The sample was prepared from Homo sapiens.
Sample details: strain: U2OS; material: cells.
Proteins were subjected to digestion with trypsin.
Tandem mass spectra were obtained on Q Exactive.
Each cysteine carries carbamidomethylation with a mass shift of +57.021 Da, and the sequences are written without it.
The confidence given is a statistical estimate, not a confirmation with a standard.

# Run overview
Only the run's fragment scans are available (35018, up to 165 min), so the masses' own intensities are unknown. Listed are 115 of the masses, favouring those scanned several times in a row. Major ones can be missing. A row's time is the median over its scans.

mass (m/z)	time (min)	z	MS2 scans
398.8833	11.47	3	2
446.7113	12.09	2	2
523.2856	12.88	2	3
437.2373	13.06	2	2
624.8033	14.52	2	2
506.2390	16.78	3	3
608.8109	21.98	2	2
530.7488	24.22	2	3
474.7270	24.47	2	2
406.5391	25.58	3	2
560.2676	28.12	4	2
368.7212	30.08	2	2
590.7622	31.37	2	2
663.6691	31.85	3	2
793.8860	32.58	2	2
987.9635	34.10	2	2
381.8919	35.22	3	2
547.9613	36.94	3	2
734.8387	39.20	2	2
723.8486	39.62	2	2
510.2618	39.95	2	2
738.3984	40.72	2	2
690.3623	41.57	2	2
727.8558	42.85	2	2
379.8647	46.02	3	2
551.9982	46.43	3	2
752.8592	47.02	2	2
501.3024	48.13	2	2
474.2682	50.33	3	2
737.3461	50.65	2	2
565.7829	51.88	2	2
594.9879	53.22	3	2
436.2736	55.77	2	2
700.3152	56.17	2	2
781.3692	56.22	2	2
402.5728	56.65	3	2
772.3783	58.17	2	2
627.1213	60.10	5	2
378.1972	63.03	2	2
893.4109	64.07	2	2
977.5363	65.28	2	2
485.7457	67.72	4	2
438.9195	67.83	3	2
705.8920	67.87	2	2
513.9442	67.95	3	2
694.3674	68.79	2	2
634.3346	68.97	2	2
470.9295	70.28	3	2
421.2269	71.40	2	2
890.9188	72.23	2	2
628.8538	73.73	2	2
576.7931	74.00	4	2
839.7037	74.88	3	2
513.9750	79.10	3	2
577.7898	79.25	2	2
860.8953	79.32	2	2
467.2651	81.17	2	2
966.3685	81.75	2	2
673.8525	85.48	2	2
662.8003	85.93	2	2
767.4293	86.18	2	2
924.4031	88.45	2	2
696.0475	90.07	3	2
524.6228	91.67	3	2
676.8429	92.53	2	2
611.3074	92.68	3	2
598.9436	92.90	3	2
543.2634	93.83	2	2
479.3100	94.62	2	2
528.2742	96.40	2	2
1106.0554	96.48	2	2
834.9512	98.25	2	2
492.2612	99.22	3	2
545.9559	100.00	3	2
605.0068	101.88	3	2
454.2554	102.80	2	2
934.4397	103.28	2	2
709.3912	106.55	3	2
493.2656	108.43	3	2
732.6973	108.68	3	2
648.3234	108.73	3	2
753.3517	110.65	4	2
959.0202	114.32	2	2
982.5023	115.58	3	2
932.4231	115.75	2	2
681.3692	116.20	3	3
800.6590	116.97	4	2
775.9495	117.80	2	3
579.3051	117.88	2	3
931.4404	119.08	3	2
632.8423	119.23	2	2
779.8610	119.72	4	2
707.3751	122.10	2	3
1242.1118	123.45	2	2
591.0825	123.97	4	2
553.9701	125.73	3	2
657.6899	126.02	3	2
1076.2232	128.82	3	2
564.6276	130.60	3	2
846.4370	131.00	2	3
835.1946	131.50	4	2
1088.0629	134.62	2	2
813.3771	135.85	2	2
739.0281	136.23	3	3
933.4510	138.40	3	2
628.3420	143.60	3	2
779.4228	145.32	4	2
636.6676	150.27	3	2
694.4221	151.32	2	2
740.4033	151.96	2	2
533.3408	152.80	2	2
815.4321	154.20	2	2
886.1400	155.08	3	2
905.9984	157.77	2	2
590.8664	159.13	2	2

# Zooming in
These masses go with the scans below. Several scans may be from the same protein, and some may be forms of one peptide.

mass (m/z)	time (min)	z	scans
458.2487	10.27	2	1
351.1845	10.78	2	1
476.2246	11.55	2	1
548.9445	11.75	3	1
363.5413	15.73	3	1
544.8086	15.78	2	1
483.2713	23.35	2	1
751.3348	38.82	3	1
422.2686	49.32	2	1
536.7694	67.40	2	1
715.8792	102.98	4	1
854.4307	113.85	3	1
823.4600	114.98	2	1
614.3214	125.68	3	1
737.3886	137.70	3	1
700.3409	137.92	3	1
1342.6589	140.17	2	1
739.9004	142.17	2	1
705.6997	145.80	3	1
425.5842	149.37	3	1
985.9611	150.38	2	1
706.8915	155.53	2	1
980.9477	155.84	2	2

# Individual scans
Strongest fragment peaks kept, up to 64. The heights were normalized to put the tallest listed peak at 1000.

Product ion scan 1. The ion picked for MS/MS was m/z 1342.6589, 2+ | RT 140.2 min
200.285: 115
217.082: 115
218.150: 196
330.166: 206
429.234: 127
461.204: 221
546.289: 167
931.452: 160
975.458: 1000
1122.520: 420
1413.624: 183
Annotation: {"y2": 218.150, "y9": 975.458, "y10": 1122.520, "b4": 461.204, "b9": 931.452, "int(SE)": 217.082, "int(SEL)": 330.166, "int(SELV)": 429.234}
Peptide call: LMSELVSNGVQIYQFPTDDDTIAK [weak]
From: Septin-10 (SEPTIN10, Q9P0V9), if the peptide is right

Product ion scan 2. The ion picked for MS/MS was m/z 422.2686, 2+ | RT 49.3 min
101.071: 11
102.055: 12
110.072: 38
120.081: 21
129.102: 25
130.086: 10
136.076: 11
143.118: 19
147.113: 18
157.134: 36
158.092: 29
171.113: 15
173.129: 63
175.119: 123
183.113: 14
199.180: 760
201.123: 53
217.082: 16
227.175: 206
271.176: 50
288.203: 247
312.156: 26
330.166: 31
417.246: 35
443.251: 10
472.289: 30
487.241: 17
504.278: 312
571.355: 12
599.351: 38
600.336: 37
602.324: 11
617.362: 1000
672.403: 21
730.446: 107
Annotation: {"y1": 175.119, "y2": 288.203, "y3": 417.246, "y4": 504.278, "y5": 617.362, "y6": 730.446, "b2": 227.175, "y1-NH3": 158.092, "y2-NH3": 271.176, "y5-H2O": 599.351, "y5-NH3": 600.336, "a2": 199.180, "int(IS-CO)": 173.129, "int(IS-H2O)": 183.113, "int(IS)": 201.123, "int(SE)": 217.082, "int(ISE-H2O)": 312.156, "int(ISE)": 330.166, "int(IISE)": 443.251, "E immonium": 102.055}
Peptide call: LIISELR [very strong]
From: Proteasome activator complex subunit 3 (PSME3, P61289) (or a close relative)

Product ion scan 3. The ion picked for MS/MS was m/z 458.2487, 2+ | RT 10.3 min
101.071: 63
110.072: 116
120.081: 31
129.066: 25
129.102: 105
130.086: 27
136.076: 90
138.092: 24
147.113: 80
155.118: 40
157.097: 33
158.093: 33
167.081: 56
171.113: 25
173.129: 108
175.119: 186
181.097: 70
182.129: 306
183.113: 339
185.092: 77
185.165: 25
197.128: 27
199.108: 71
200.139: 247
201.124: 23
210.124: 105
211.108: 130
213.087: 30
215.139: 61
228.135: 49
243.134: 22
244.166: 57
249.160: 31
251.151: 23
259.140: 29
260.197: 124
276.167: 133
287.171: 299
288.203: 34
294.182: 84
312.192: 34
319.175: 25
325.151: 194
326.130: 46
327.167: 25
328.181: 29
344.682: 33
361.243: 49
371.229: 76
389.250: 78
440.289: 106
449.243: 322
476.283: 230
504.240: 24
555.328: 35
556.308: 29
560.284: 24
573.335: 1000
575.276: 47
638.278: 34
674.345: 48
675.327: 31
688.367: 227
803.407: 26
Annotation: {"y1": 175.119, "y2": 276.167, "y3": 389.250, "y4": 476.283, "y5": 573.335, "y5++": 287.171, "y6": 688.367, "y6++": 344.682, "b2": 228.135, "y1-NH3": 158.093, "y2-NH3": 259.140, "y5-H2O": 555.328, "y5-NH3": 556.308, "b2-H2O": 210.124, "b2-NH3": 211.108, "b3-H2O": 325.151, "a1": 101.071, "a2": 200.139, "precursor-H2O++": 449.243, "int(PS-CO)": 157.097, "int(PS-H2O)": 167.081, "int(SI-CO)": 173.129, "int(SI-H2O)": 183.113, "int(PS)": 185.092, "int(IT-H2O)": 197.128, "int(SI)": 201.124, "int(DP)": 213.087, "int(IT)": 215.139}
Peptide call: QVDPSITR [very strong]
From: Protein MEMO1 (MEMO1, Q9Y316)

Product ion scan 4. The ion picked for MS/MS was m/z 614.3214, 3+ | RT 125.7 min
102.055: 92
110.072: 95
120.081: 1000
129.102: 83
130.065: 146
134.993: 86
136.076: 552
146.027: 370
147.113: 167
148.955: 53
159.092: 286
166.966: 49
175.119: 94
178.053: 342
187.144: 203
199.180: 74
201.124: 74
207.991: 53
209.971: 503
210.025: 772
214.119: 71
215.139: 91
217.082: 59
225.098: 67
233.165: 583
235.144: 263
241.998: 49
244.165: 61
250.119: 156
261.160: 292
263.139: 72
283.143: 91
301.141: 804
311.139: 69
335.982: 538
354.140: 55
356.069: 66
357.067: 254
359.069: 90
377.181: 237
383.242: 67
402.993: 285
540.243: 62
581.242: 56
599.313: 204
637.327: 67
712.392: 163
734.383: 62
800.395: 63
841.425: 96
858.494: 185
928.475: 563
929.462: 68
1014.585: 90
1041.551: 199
Annotation: {"y1": 147.113, "y3": 383.242, "y5": 599.313, "y6": 712.392, "y7": 841.425, "y8": 928.475, "y9": 1041.551, "b2": 261.160, "b5": 637.327, "b6": 800.395, "y1-H2O": 129.102, "a2": 233.165, "int(SEH)": 354.140, "int(YVN)": 377.181, "int(YVNY)": 540.243, "E immonium": 102.055, "H immonium": 110.072, "F immonium": 120.081, "Y immonium": 136.076}
Peptide call: IFYVNYLSELSEHVK [very strong]
From: Rho GTPase-activating protein 1 (ARHGAP1, Q07960)

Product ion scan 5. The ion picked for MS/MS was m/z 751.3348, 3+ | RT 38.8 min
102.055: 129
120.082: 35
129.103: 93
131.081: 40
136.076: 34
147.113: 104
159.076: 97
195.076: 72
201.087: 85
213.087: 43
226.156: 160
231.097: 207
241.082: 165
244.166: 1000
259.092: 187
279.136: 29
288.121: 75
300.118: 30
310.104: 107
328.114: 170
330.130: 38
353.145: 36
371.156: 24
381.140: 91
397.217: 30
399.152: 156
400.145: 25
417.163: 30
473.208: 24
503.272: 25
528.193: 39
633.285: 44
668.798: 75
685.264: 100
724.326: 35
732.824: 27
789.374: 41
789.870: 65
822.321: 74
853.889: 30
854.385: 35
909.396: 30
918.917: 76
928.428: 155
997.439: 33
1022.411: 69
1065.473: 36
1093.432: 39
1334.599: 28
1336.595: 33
Annotation: {"y1": 147.113, "y2": 244.166, "y8": 928.428, "y9": 1065.473, "y11++": 633.285, "y12": 1336.595, "y12++": 668.798, "y13++": 732.824, "y14++": 789.374, "y15++": 853.889, "y18++": 997.439, "b2": 259.092, "b4": 417.163, "y1-H2O": 129.103, "y2-H2O": 226.156, "y13-NH3++": 724.326, "y16-H2O++": 909.396, "b2-H2O": 241.082, "b3-H2O": 328.114, "b4-H2O": 399.152, "b5-H2O": 528.193, "a1": 102.055, "a2": 231.097, "int(SA-CO)": 131.081, "int(SA)": 159.076, "int(AE)": 201.087, "int(PD)": 213.087, "int(ESA)": 288.121, "int(AEE)": 330.130, "int(PDEVED)": 685.264, "y14++ 13C": 789.870, "y15++ 13C": 854.385}
Peptide call: EESAEELQAAEHPDEVEDPK [very strong]
From: Small acidic protein (SMAP, O00193)

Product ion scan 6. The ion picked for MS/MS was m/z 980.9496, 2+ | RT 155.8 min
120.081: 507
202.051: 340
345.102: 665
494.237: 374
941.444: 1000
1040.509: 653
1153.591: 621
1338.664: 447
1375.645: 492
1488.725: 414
Annotation: {"y4": 494.237, "y8": 941.444, "y9": 1040.509, "y10": 1153.591, "y12": 1338.664, "b3": 345.102, "F immonium": 120.081}
Peptide call: NDDFMNALVNAYVMTSR [strong]
From: DDB1- and CUL4-associated factor 1 (DCAF1, Q9Y4B6)

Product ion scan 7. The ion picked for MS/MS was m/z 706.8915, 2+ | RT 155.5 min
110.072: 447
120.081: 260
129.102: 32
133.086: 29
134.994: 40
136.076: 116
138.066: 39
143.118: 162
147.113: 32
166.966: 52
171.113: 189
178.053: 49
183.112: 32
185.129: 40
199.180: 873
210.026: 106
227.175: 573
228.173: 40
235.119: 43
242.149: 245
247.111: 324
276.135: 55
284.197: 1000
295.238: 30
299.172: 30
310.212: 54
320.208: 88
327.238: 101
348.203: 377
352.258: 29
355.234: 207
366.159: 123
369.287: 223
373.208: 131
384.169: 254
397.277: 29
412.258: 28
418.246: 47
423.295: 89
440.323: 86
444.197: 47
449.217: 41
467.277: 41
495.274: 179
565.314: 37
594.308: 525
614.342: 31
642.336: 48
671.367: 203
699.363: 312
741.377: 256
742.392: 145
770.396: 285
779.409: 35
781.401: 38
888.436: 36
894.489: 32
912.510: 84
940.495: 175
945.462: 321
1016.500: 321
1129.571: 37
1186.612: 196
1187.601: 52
Annotation: {"y2": 247.111, "y3": 384.169, "y5": 594.308, "y6": 741.377, "y7": 888.436, "y8": 945.462, "y9": 1016.500, "y10": 1129.571, "y11": 1186.612, "b2": 227.175, "b3": 284.197, "b4": 397.277, "y3-H2O": 366.159, "a2": 199.180, "a4": 369.287, "int(LG-CO)": 143.118, "int(LG)": 171.113, "int(LA)": 185.129, "int(HP)": 235.119, "int(GLA)": 242.149, "int(AGF)": 276.135, "int(GLAG)": 299.172, "int(PLH)": 348.203, "int(LGLA)": 355.234, "int(GFFP)": 449.217, "int(FPLH)": 495.274, "H immonium": 110.072, "F immonium": 120.081}
Peptide call: LLGLAGFFPLHPM [very strong]
From: Small ribosomal subunit protein bS16m (MRPS16, Q9Y3D3)

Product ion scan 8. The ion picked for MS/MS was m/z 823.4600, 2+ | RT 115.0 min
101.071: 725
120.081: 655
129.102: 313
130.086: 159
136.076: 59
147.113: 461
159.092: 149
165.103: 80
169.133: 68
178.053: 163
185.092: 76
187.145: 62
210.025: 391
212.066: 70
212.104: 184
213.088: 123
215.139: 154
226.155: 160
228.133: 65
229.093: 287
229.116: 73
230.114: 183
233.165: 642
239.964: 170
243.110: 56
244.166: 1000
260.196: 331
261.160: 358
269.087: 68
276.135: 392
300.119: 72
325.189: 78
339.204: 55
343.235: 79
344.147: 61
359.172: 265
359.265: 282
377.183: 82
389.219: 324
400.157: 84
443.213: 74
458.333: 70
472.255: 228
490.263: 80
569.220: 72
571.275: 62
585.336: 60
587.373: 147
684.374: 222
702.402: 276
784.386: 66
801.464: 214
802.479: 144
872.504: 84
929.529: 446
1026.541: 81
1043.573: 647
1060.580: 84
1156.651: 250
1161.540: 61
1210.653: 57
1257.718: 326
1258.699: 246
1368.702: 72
Annotation: {"y1": 147.113, "y2": 260.196, "y3": 359.265, "y4": 458.333, "y5": 587.373, "y6": 702.402, "y7": 801.464, "y8": 872.504, "y9": 929.529, "y10": 1043.573, "y11": 1156.651, "y12": 1257.718, "b2": 261.160, "b3": 389.219, "b4": 490.263, "y1-H2O": 129.102, "y1-NH3": 130.086, "y10-NH3": 1026.541, "y13-H2O++": 684.374, "b4-H2O": 472.255, "b5-H2O": 585.336, "b13-H2O": 1368.702, "a2": 233.165, "int(TL-CO)": 187.145, "int(QT-H2O)": 212.104, "int(TL)": 215.139, "int(LN)": 228.133, "int(EV)": 229.116, "int(QT)": 230.114, "int(NGA)": 243.110, "int(FQ)": 276.135, "int(VDE)": 344.147, "int(FQT-H2O)": 359.172, "int(FQT)": 377.183, "int(VDEV)": 443.213, "Q immonium": 101.071, "F immonium": 120.081}
Peptide call: IFQTLNGAVDEVVLK [very strong]
From: Procollagen-lysine,2-oxoglutarate 5-dioxygenase 2 (PLOD2, O00469)

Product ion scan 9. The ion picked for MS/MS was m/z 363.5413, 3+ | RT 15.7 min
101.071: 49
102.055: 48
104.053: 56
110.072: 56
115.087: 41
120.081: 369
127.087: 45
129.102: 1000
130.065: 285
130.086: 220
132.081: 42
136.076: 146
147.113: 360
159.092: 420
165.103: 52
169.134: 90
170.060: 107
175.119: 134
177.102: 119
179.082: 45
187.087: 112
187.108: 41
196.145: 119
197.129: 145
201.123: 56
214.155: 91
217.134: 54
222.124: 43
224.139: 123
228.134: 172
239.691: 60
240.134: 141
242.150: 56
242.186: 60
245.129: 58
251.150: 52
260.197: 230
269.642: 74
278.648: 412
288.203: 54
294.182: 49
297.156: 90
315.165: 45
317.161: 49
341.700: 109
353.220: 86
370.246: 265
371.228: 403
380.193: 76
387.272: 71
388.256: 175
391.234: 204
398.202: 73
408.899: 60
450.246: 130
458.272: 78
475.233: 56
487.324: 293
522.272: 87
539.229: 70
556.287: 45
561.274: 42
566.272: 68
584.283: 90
Annotation: {"y1": 147.113, "y2": 260.197, "y3": 388.256, "y4": 487.324, "b3": 315.165, "y1-H2O": 129.102, "y1-NH3": 130.086, "y2-H2O": 242.186, "y3-H2O": 370.246, "y3-NH3": 371.228, "b2-H2O": 240.134, "b3-H2O": 297.156, "b4-H2O": 398.202, "b5-H2O": 584.283, "a1": 102.055, "Q immonium": 101.071, "W immonium": 159.092}
Peptide call: EKGTWVQLK [very strong]
From: Large ribosomal subunit protein eL21 (RPL21, P46778)

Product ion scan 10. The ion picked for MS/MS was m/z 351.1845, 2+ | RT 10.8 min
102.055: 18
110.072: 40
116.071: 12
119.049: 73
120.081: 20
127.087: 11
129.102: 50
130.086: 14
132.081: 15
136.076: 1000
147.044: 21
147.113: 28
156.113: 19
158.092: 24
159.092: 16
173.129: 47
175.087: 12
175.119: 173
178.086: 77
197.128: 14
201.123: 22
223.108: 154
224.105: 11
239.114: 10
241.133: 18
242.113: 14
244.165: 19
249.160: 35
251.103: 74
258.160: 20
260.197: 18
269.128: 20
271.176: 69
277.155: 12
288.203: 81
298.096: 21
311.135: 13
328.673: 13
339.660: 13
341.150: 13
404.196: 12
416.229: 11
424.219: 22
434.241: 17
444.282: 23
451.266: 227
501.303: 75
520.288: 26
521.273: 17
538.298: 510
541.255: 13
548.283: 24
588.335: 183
Annotation: {"y1": 175.119, "y4": 404.196, "y1-NH3": 158.092}
Peptide call: TPVGGDR [moderate]
From: Synaptotagmin-like protein 4 (SYTL4, Q96C24), if the peptide is right

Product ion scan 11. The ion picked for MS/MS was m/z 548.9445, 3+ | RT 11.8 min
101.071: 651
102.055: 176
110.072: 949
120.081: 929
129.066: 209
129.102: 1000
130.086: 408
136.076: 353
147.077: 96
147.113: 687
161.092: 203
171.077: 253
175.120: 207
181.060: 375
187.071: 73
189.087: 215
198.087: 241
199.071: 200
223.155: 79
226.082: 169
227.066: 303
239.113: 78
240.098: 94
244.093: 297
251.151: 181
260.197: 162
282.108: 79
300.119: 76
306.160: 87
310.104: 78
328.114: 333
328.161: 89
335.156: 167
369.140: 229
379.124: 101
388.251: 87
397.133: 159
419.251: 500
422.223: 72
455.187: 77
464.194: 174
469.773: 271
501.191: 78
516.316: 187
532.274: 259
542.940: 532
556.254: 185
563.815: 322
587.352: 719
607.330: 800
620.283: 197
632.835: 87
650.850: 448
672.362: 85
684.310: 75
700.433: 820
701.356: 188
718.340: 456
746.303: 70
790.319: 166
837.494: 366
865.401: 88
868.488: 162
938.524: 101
Annotation: {"y1": 147.113, "y2": 260.197, "y3": 388.251, "y4": 516.316, "y5": 587.352, "y6": 700.433, "y7": 837.494, "y7++": 419.251, "y8++": 469.773, "y10++": 563.815, "y11++": 607.330, "y12++": 650.850, "b2": 244.093, "y1-H2O": 129.102, "y1-NH3": 130.086, "b2-H2O": 226.082, "b2-NH3": 227.066, "b3-NH3": 328.114, "b5-H2O": 501.191, "b8-H2O": 790.319, "b9-H2O++": 464.194, "b11-H2O++": 556.254, "b12-H2O++": 620.283, "b13-H2O++": 684.310, "a1": 101.071, "precursor-H2O+++": 542.940, "int(TS-CO)": 161.092, "int(TS-H2O)": 171.077, "int(TS)": 189.087, "int(HL-CO)": 223.155, "int(TH)": 239.113, "int(HL)": 251.151, "int(AQQ)": 328.161, "H immonium": 110.072}
Peptide call: QDTSSSTTHLAQQLK [very strong]
From: Anillin (ANLN, Q9NQW6)

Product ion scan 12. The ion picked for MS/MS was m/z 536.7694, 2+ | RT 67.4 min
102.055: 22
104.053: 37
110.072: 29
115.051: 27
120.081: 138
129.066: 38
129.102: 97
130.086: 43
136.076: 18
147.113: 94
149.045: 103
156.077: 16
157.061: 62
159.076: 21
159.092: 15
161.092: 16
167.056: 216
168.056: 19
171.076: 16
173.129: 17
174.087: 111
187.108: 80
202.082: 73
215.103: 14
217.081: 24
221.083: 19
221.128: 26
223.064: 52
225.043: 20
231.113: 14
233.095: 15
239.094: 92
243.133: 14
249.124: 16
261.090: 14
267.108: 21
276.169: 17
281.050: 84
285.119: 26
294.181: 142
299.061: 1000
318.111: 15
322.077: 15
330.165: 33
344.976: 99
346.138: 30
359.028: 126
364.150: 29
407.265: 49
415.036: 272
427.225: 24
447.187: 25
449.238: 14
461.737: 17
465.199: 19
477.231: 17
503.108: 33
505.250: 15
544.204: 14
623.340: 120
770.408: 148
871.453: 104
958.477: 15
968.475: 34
Annotation: {"y1": 147.113, "y2": 294.181, "y3": 407.265, "y5": 623.340, "y6": 770.408, "y7": 871.453, "b2": 202.082, "y1-H2O": 129.102, "y1-NH3": 130.086, "y2-H2O": 276.169, "y7-H2O++": 427.225, "b3-H2O": 285.119, "a2": 174.087, "int(SEI)": 330.165, "int(FSE-H2O)": 346.138, "int(FSE)": 364.150, "int(TFSE)": 465.199, "int(FSEI)": 477.231, "E immonium": 102.055, "F immonium": 120.081}
Peptide call: NSTFSEIFK [very strong]
From: Transketolase (TKT, P29401)

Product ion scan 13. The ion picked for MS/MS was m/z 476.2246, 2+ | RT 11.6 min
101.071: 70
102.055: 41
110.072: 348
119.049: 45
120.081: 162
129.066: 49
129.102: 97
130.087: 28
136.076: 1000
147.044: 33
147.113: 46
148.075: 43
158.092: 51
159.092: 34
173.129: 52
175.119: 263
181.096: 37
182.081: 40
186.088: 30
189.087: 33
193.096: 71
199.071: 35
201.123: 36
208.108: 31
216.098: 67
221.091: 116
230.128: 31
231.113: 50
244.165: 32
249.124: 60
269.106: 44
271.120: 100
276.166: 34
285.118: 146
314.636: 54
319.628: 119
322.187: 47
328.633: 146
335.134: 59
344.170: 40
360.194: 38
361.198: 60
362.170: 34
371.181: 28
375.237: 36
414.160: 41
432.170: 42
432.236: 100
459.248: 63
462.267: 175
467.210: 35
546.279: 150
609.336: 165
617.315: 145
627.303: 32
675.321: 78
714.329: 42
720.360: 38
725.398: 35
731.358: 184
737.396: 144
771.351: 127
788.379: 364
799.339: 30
Annotation: {"y1": 175.119, "y2": 361.198, "y3": 432.236, "y4": 546.279, "y5": 617.315, "y6": 731.358, "y7": 788.379, "b2": 221.091, "b3": 335.134, "y1-NH3": 158.092, "y2-NH3": 344.170, "y6-NH3": 714.329, "y7-NH3": 771.351, "a2": 193.096, "int(NA)": 186.088, "Y immonium": 136.076, "W immonium": 159.092}
Peptide call: YGNANAWR [very strong]
From: Serine/threonine-protein phosphatase 6 catalytic subunit (PPP6C, O00743)

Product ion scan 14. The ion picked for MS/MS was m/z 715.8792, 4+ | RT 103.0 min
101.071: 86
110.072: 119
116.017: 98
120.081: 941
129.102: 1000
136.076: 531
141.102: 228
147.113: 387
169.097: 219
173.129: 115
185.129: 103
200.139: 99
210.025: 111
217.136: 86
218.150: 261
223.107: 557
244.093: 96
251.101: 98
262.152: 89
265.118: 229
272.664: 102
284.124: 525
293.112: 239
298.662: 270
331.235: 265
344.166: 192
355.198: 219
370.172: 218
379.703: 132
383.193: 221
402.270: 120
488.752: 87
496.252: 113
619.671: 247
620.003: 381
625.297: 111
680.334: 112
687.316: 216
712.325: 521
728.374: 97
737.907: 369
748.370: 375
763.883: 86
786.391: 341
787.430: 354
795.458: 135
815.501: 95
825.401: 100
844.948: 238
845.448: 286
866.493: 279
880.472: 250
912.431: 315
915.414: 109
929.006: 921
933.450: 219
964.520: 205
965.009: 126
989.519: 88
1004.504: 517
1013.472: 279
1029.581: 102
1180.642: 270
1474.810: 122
Annotation: {"y1": 147.113, "y2": 218.150, "y3": 331.235, "y4": 402.270, "y8": 815.501, "y10": 1029.581, "y14": 1474.810, "y14++": 737.907, "y15++": 787.430, "y16++": 844.948, "y17++": 880.472, "y18++": 929.006, "y18+++": 619.671, "y19++": 964.520, "b6": 687.316, "b6++": 344.166, "b7": 786.391, "b8": 933.450, "b9": 1004.504, "y1-H2O": 129.102, "y2-H2O": 200.139, "b3-H2O++": 141.102, "int(AP)": 169.097, "int(AL)": 185.129, "int(PAD)": 284.124, "int(PADV)": 383.193, "Q immonium": 101.071, "F immonium": 120.081, "y18+++ 13C": 620.003, "y16++ 13C": 845.448}
Peptide call: KLGNNCVFAPADVTSEKDVQTALALAK [very strong]
From: 3-hydroxyacyl-CoA dehydrogenase type-2 (HSD17B10, Q99714)

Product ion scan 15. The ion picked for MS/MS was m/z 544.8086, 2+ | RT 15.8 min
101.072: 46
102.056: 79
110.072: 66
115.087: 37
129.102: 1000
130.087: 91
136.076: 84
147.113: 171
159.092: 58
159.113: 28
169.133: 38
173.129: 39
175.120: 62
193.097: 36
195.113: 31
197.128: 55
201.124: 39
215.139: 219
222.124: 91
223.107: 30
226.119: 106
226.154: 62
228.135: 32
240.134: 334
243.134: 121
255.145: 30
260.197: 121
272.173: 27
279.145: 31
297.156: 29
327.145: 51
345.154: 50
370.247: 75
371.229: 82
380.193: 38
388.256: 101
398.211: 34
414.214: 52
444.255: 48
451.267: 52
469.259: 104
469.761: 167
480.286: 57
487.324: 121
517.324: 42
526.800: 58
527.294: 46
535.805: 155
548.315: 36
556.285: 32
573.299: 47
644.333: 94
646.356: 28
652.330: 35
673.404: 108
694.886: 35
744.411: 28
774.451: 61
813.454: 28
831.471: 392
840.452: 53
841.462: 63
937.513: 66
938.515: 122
The same neutral mass as scan 9, at another charge and at about the same time. The peaks in common include scan 9's y1, y2, y3 and y4.
Annotation: {"y1": 147.113, "y2": 260.197, "y3": 388.256, "y4": 487.324, "y5": 673.404, "y6": 774.451, "y7": 831.471, "y8++": 480.286, "y1-H2O": 129.102, "y1-NH3": 130.087, "y3-H2O": 370.247, "y3-NH3": 371.229, "y7-H2O": 813.454, "b2-H2O": 240.134, "b3-H2O": 297.156, "a1": 102.056, "precursor-H2O++": 535.805, "int(GTW-H2O)": 327.145, "int(GTW)": 345.154, "int(WVQ)": 414.214, "int(WVQL)": 527.294, "Q immonium": 101.072, "W immonium": 159.092}
Peptide call: EKGTWVQLK [very strong]
From: Large ribosomal subunit protein eL21 (RPL21, P46778)

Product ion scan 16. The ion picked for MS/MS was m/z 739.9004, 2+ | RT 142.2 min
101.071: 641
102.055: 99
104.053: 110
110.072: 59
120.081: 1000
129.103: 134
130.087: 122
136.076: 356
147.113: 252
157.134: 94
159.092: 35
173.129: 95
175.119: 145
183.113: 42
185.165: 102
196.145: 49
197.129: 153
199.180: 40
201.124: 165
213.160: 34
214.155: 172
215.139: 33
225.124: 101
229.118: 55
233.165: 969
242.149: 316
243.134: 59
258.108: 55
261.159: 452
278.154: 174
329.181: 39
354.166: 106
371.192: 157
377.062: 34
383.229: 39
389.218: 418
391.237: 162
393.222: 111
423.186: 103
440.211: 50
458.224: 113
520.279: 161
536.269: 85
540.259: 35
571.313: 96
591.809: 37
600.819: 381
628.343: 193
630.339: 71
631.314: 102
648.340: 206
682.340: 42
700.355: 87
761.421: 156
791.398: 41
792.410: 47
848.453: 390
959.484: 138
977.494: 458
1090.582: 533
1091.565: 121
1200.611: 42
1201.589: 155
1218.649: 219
Annotation: {"y1": 147.113, "y2": 278.154, "y3": 391.237, "y4": 520.279, "y5": 648.340, "y6": 761.421, "y7": 848.453, "y8": 977.494, "y9": 1090.582, "y10": 1218.649, "b2": 261.159, "b3": 389.218, "y1-H2O": 129.103, "y1-NH3": 130.087, "y5-NH3": 631.314, "y8-H2O": 959.484, "y10-H2O++": 600.819, "a2": 233.165, "int(SL-CO)": 173.129, "int(SL-H2O)": 183.113, "int(SL)": 201.124, "int(LQ-CO)": 214.155, "int(LE-CO)": 215.139, "int(LE-H2O)": 225.124, "int(LQ)": 242.149, "int(LE)": 243.134, "int(QE)": 258.108, "int(SLQ)": 329.181, "int(QLE)": 371.192, "int(QLES)": 458.224, "Q immonium": 101.071, "E immonium": 102.055, "M immonium": 104.053, "F immonium": 120.081}
Peptide call: FLQLESLQELMK [very strong]
From: Golgi-specific brefeldin A-resistance guanine nucleotide exchange factor 1 (GBF1, Q92538)

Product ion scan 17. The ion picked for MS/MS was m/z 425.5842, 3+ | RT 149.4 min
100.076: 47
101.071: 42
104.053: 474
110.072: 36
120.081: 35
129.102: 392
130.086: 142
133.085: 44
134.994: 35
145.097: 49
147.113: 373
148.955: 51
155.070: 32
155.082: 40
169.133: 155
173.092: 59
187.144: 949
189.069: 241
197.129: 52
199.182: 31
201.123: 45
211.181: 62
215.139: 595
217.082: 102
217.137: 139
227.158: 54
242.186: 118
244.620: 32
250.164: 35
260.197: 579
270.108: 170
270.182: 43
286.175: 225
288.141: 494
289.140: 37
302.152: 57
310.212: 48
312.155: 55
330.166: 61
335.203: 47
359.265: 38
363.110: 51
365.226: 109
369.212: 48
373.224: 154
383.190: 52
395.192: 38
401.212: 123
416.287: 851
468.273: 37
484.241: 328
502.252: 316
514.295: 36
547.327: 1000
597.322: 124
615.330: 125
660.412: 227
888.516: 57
Annotation: {"y1": 147.113, "y2": 260.197, "y3": 359.265, "y4": 416.287, "y5": 547.327, "y6": 660.412, "y8": 888.516, "b2": 215.139, "b3": 286.175, "b5": 502.252, "b6": 615.330, "y1-H2O": 129.102, "y1-NH3": 130.086, "y2-H2O": 242.186, "b2-H2O": 197.129, "b4-H2O": 369.212, "b5-H2O": 484.241, "b6-H2O": 597.322, "a2": 187.144, "int(AT-CO)": 145.097, "int(AT-H2O)": 155.082, "int(AT)": 173.092, "int(MG)": 189.069, "int(TD)": 217.082, "int(GVL)": 270.182, "int(LMG)": 302.152, "int(TDI-H2O)": 312.155, "int(TDI)": 330.166, "M immonium": 104.053}
Peptide call: TLATDILMGVLK [very strong]
From: ATP-dependent RNA helicase DHX15 (DHX15, O43143)

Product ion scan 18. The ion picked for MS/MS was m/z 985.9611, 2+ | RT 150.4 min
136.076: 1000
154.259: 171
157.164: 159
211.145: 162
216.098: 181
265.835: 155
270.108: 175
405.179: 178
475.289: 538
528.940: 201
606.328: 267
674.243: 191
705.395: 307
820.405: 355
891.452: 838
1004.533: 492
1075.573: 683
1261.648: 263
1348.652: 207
Annotation: {"y4": 475.289, "y5": 606.328, "y6": 705.395, "y7": 820.405, "y8": 891.452, "y9": 1004.533, "y10": 1075.573, "y11": 1261.648, "b3-H2O": 270.108, "int(SQ)": 216.098, "Y immonium": 136.076}
Peptide call: EGTYDGSWALADVMSQLK [strong]
From: Probable ATP-dependent RNA helicase DDX27 (DDX27, Q96GQ7)

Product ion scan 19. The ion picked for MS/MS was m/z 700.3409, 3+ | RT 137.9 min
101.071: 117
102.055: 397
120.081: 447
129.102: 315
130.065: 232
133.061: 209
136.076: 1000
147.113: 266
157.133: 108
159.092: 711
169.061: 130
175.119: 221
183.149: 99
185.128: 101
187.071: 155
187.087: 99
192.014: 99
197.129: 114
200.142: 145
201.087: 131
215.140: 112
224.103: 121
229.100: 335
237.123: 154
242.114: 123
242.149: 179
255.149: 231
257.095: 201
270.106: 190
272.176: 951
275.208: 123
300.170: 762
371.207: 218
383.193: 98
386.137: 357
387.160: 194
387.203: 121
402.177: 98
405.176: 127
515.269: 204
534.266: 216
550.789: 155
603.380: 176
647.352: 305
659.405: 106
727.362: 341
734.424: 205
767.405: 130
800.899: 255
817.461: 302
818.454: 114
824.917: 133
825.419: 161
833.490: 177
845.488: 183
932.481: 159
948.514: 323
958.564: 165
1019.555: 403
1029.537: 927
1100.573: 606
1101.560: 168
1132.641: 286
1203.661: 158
Relative to scan 18, this peptide measures about 128.09 Da heavier. Shifted by that mass: scan 18's y4 to 603.380 (y5 here), y5 to 734.424 (y6 here), y6 to 833.490 (y7 here), y7 to 948.514 (y8 here), y8 to 1019.555 (y9 here).
Annotation: {"y1": 147.113, "y2": 275.208, "y5": 603.380, "y6": 734.424, "y7": 833.490, "y8": 948.514, "y9": 1019.555, "y10": 1132.641, "y11": 1203.661, "y14++": 767.405, "y15++": 824.917, "b2": 187.071, "y1-H2O": 129.102, "b2-H2O": 169.061, "b3-H2O": 270.106, "a1": 102.055, "int(GSWA)": 402.177, "Q immonium": 101.071, "Y immonium": 136.076, "W immonium": 159.092, "y15++ 13C": 825.419}
Peptide call: EGTYDGSWALADVMSQLKK [very strong]
From: Probable ATP-dependent RNA helicase DDX27 (DDX27, Q96GQ7)
Looks chimeric with: WLAPDGLIFPDR, 2+, precursor 700.37. Ions: y1 175.119, b2 300.170, b3 371.207, y4 534.266, y5 647.352, y7 817.461, y8 932.481, y9 1029.537, y10 1100.573

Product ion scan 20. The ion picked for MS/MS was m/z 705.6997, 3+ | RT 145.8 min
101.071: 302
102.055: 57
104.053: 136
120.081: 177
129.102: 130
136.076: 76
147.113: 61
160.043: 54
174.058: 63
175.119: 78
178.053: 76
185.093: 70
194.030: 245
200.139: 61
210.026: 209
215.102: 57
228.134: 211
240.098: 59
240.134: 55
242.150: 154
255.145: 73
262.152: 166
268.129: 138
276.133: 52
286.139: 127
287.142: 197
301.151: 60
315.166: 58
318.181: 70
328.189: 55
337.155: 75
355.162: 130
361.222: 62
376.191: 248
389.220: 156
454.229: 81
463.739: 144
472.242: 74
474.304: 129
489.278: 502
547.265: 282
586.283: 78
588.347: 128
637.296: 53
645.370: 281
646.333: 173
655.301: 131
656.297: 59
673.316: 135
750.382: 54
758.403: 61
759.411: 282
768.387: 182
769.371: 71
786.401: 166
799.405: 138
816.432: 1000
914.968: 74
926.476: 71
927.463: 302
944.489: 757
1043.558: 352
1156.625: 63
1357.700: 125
Annotation: {"y1": 175.119, "y2": 262.152, "y3": 376.191, "y4": 489.278, "y5": 588.347, "y6": 645.370, "y7": 759.411, "y8": 816.432, "y9": 944.489, "y10": 1043.558, "y18++": 914.968, "b1": 174.058, "b2": 287.142, "y8-NH3": 799.405, "y9-H2O": 926.476, "y9-NH3": 927.463, "y9-H2O++": 463.739, "int(PS)": 185.093, "int(VQ-CO)": 200.139, "int(VQ)": 228.134, "int(PST-H2O)": 268.129, "int(PST)": 286.139, "int(SVN)": 301.151, "int(NSL)": 315.166, "int(PSTSV)": 472.242, "int(PSTSVN)": 586.283, "Q immonium": 101.071, "M immonium": 104.053}
Peptide call: (ac)-MLPSTSVNSLVQGNGVLNSR [very strong]
From: Protein unc-50 homolog (UNC50, Q53HI1)

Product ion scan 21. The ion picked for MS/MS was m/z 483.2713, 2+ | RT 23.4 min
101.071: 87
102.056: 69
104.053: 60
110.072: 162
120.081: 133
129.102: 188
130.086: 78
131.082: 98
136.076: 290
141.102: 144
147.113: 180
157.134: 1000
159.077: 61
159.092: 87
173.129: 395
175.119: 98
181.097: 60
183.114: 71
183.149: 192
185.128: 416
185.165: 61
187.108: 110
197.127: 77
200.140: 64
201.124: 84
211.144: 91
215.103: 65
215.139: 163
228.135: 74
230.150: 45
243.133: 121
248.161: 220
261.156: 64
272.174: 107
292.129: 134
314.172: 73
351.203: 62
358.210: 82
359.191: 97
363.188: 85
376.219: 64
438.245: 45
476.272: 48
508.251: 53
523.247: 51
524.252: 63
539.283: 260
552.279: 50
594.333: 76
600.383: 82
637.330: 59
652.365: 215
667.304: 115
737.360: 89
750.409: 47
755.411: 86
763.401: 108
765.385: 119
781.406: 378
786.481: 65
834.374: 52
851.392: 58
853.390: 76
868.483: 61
Annotation: {"y1": 147.113, "y2": 248.161, "y3": 376.219, "y4": 539.283, "y5": 652.365, "y6": 781.406, "b2": 185.128, "b3": 314.172, "y1-H2O": 129.102, "y1-NH3": 130.086, "y2-H2O": 230.150, "y3-H2O": 358.210, "y3-NH3": 359.191, "y6-H2O": 763.401, "a2": 157.134, "int(LE-CO)": 215.139, "int(LE)": 243.133, "int(YQ)": 292.129, "Q immonium": 101.071, "E immonium": 102.056, "Y immonium": 136.076}
Peptide call: ALEIYQTK [strong]
From: Kinesin light chain 1 (KLC1, Q07866)

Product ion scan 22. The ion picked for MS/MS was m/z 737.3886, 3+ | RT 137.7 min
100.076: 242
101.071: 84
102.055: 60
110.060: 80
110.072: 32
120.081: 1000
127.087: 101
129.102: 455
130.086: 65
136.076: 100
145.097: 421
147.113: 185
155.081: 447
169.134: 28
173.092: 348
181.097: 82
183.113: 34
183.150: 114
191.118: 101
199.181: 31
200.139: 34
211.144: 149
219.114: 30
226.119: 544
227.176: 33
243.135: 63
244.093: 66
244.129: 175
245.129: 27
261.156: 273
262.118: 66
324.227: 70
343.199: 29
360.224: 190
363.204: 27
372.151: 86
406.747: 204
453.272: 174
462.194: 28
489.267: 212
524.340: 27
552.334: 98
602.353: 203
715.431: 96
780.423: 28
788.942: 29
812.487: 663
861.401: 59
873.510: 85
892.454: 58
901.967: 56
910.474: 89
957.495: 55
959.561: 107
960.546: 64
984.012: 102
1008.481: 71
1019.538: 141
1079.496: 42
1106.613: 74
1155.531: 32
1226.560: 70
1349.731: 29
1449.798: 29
Annotation: {"y1": 147.113, "y2": 261.156, "y3": 360.224, "y4": 489.267, "y5": 602.353, "y6": 715.431, "y7": 812.487, "y7++": 406.747, "y8": 959.561, "y9": 1106.613, "y11": 1349.731, "y13++": 788.942, "y15++": 910.474, "y16++": 984.012, "y17++": 1019.538, "b2": 173.092, "b3": 244.129, "b8": 861.401, "y1-H2O": 129.102, "y1-NH3": 130.086, "y3-NH3": 343.199, "y13-NH3++": 780.423, "y15-NH3++": 901.967, "b2-H2O": 155.081, "b3-H2O": 226.119, "a2": 145.097, "int(PL-CO)": 183.150, "int(AF-CO)": 191.118, "int(LI-CO)": 199.181, "int(PL)": 211.144, "int(AF)": 219.114, "int(LI)": 227.176, "int(IE)": 243.135, "int(NE)": 244.093, "int(FP)": 245.129, "int(FN)": 262.118, "int(PLI)": 324.227, "int(NEQ)": 372.151, "int(PLIE)": 453.272, "Q immonium": 101.071, "E immonium": 102.055, "F immonium": 120.081}
Peptide call: ATAFNEQVDKFFPLIEVNK [very strong]
From: Replication protein A 70 kDa DNA-binding subunit (RPA1, P27694)

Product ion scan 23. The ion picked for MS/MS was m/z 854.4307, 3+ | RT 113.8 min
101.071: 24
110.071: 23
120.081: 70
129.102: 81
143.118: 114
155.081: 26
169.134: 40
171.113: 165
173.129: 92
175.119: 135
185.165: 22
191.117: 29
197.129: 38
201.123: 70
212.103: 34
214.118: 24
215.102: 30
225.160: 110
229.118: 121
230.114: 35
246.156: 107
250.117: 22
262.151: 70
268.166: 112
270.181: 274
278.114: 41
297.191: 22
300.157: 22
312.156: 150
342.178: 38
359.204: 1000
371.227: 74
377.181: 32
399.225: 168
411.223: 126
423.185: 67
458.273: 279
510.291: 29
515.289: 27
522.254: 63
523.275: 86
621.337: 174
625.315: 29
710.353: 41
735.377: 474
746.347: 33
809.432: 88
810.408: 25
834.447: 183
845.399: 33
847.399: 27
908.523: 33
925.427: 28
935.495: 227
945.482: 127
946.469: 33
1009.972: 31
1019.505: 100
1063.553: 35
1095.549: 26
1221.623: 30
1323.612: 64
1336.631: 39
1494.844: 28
Annotation: -
Peptide call: not identified

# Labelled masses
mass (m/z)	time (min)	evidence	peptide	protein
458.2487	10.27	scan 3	QVDPSITR	MEMO1
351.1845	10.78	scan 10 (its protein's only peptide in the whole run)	TPVGGDR (uncertain)	SYTL4, if the peptide is right (rests on one peptide)
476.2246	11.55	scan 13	YGNANAWR	PPP6C
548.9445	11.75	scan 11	QDTSSSTTHLAQQLK	ANLN
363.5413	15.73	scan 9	EKGTWVQLK	RPL21
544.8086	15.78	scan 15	EKGTWVQLK	RPL21
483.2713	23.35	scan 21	ALEIYQTK	KLC1
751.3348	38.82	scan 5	EESAEELQAAEHPDEVEDPK	SMAP
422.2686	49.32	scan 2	LIISELR	PSME3 (or a close relative)
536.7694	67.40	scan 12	NSTFSEIFK	TKT
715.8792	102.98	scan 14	KLGNNCVFAPADVTSEKDVQTALALAK	HSD17B10
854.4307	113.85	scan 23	unknown	-
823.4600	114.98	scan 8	IFQTLNGAVDEVVLK	PLOD2
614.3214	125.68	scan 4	IFYVNYLSELSEHVK	ARHGAP1
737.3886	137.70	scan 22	ATAFNEQVDKFFPLIEVNK	RPA1
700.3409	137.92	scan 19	EGTYDGSWALADVMSQLKK	DDX27
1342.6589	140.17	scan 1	LMSELVSNGVQIYQFPTDDDTIAK (uncertain)	SEPTIN10, if the peptide is right
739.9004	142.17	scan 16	FLQLESLQELMK	GBF1
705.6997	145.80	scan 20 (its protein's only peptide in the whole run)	(ac)-MLPSTSVNSLVQGNGVLNSR	UNC50 (rests on one peptide)
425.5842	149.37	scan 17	TLATDILMGVLK	DHX15
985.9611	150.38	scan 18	EGTYDGSWALADVMSQLK	DDX27
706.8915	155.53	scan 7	LLGLAGFFPLHPM	MRPS16
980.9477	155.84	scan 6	NDDFMNALVNAYVMTSR	DCAF1

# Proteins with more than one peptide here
- Scans 18 and 19: 2 peptides of Probable ATP-dependent RNA helicase DDX27 (DDX27, Q96GQ7). These scans cover residues 61-79 of its 765 residues.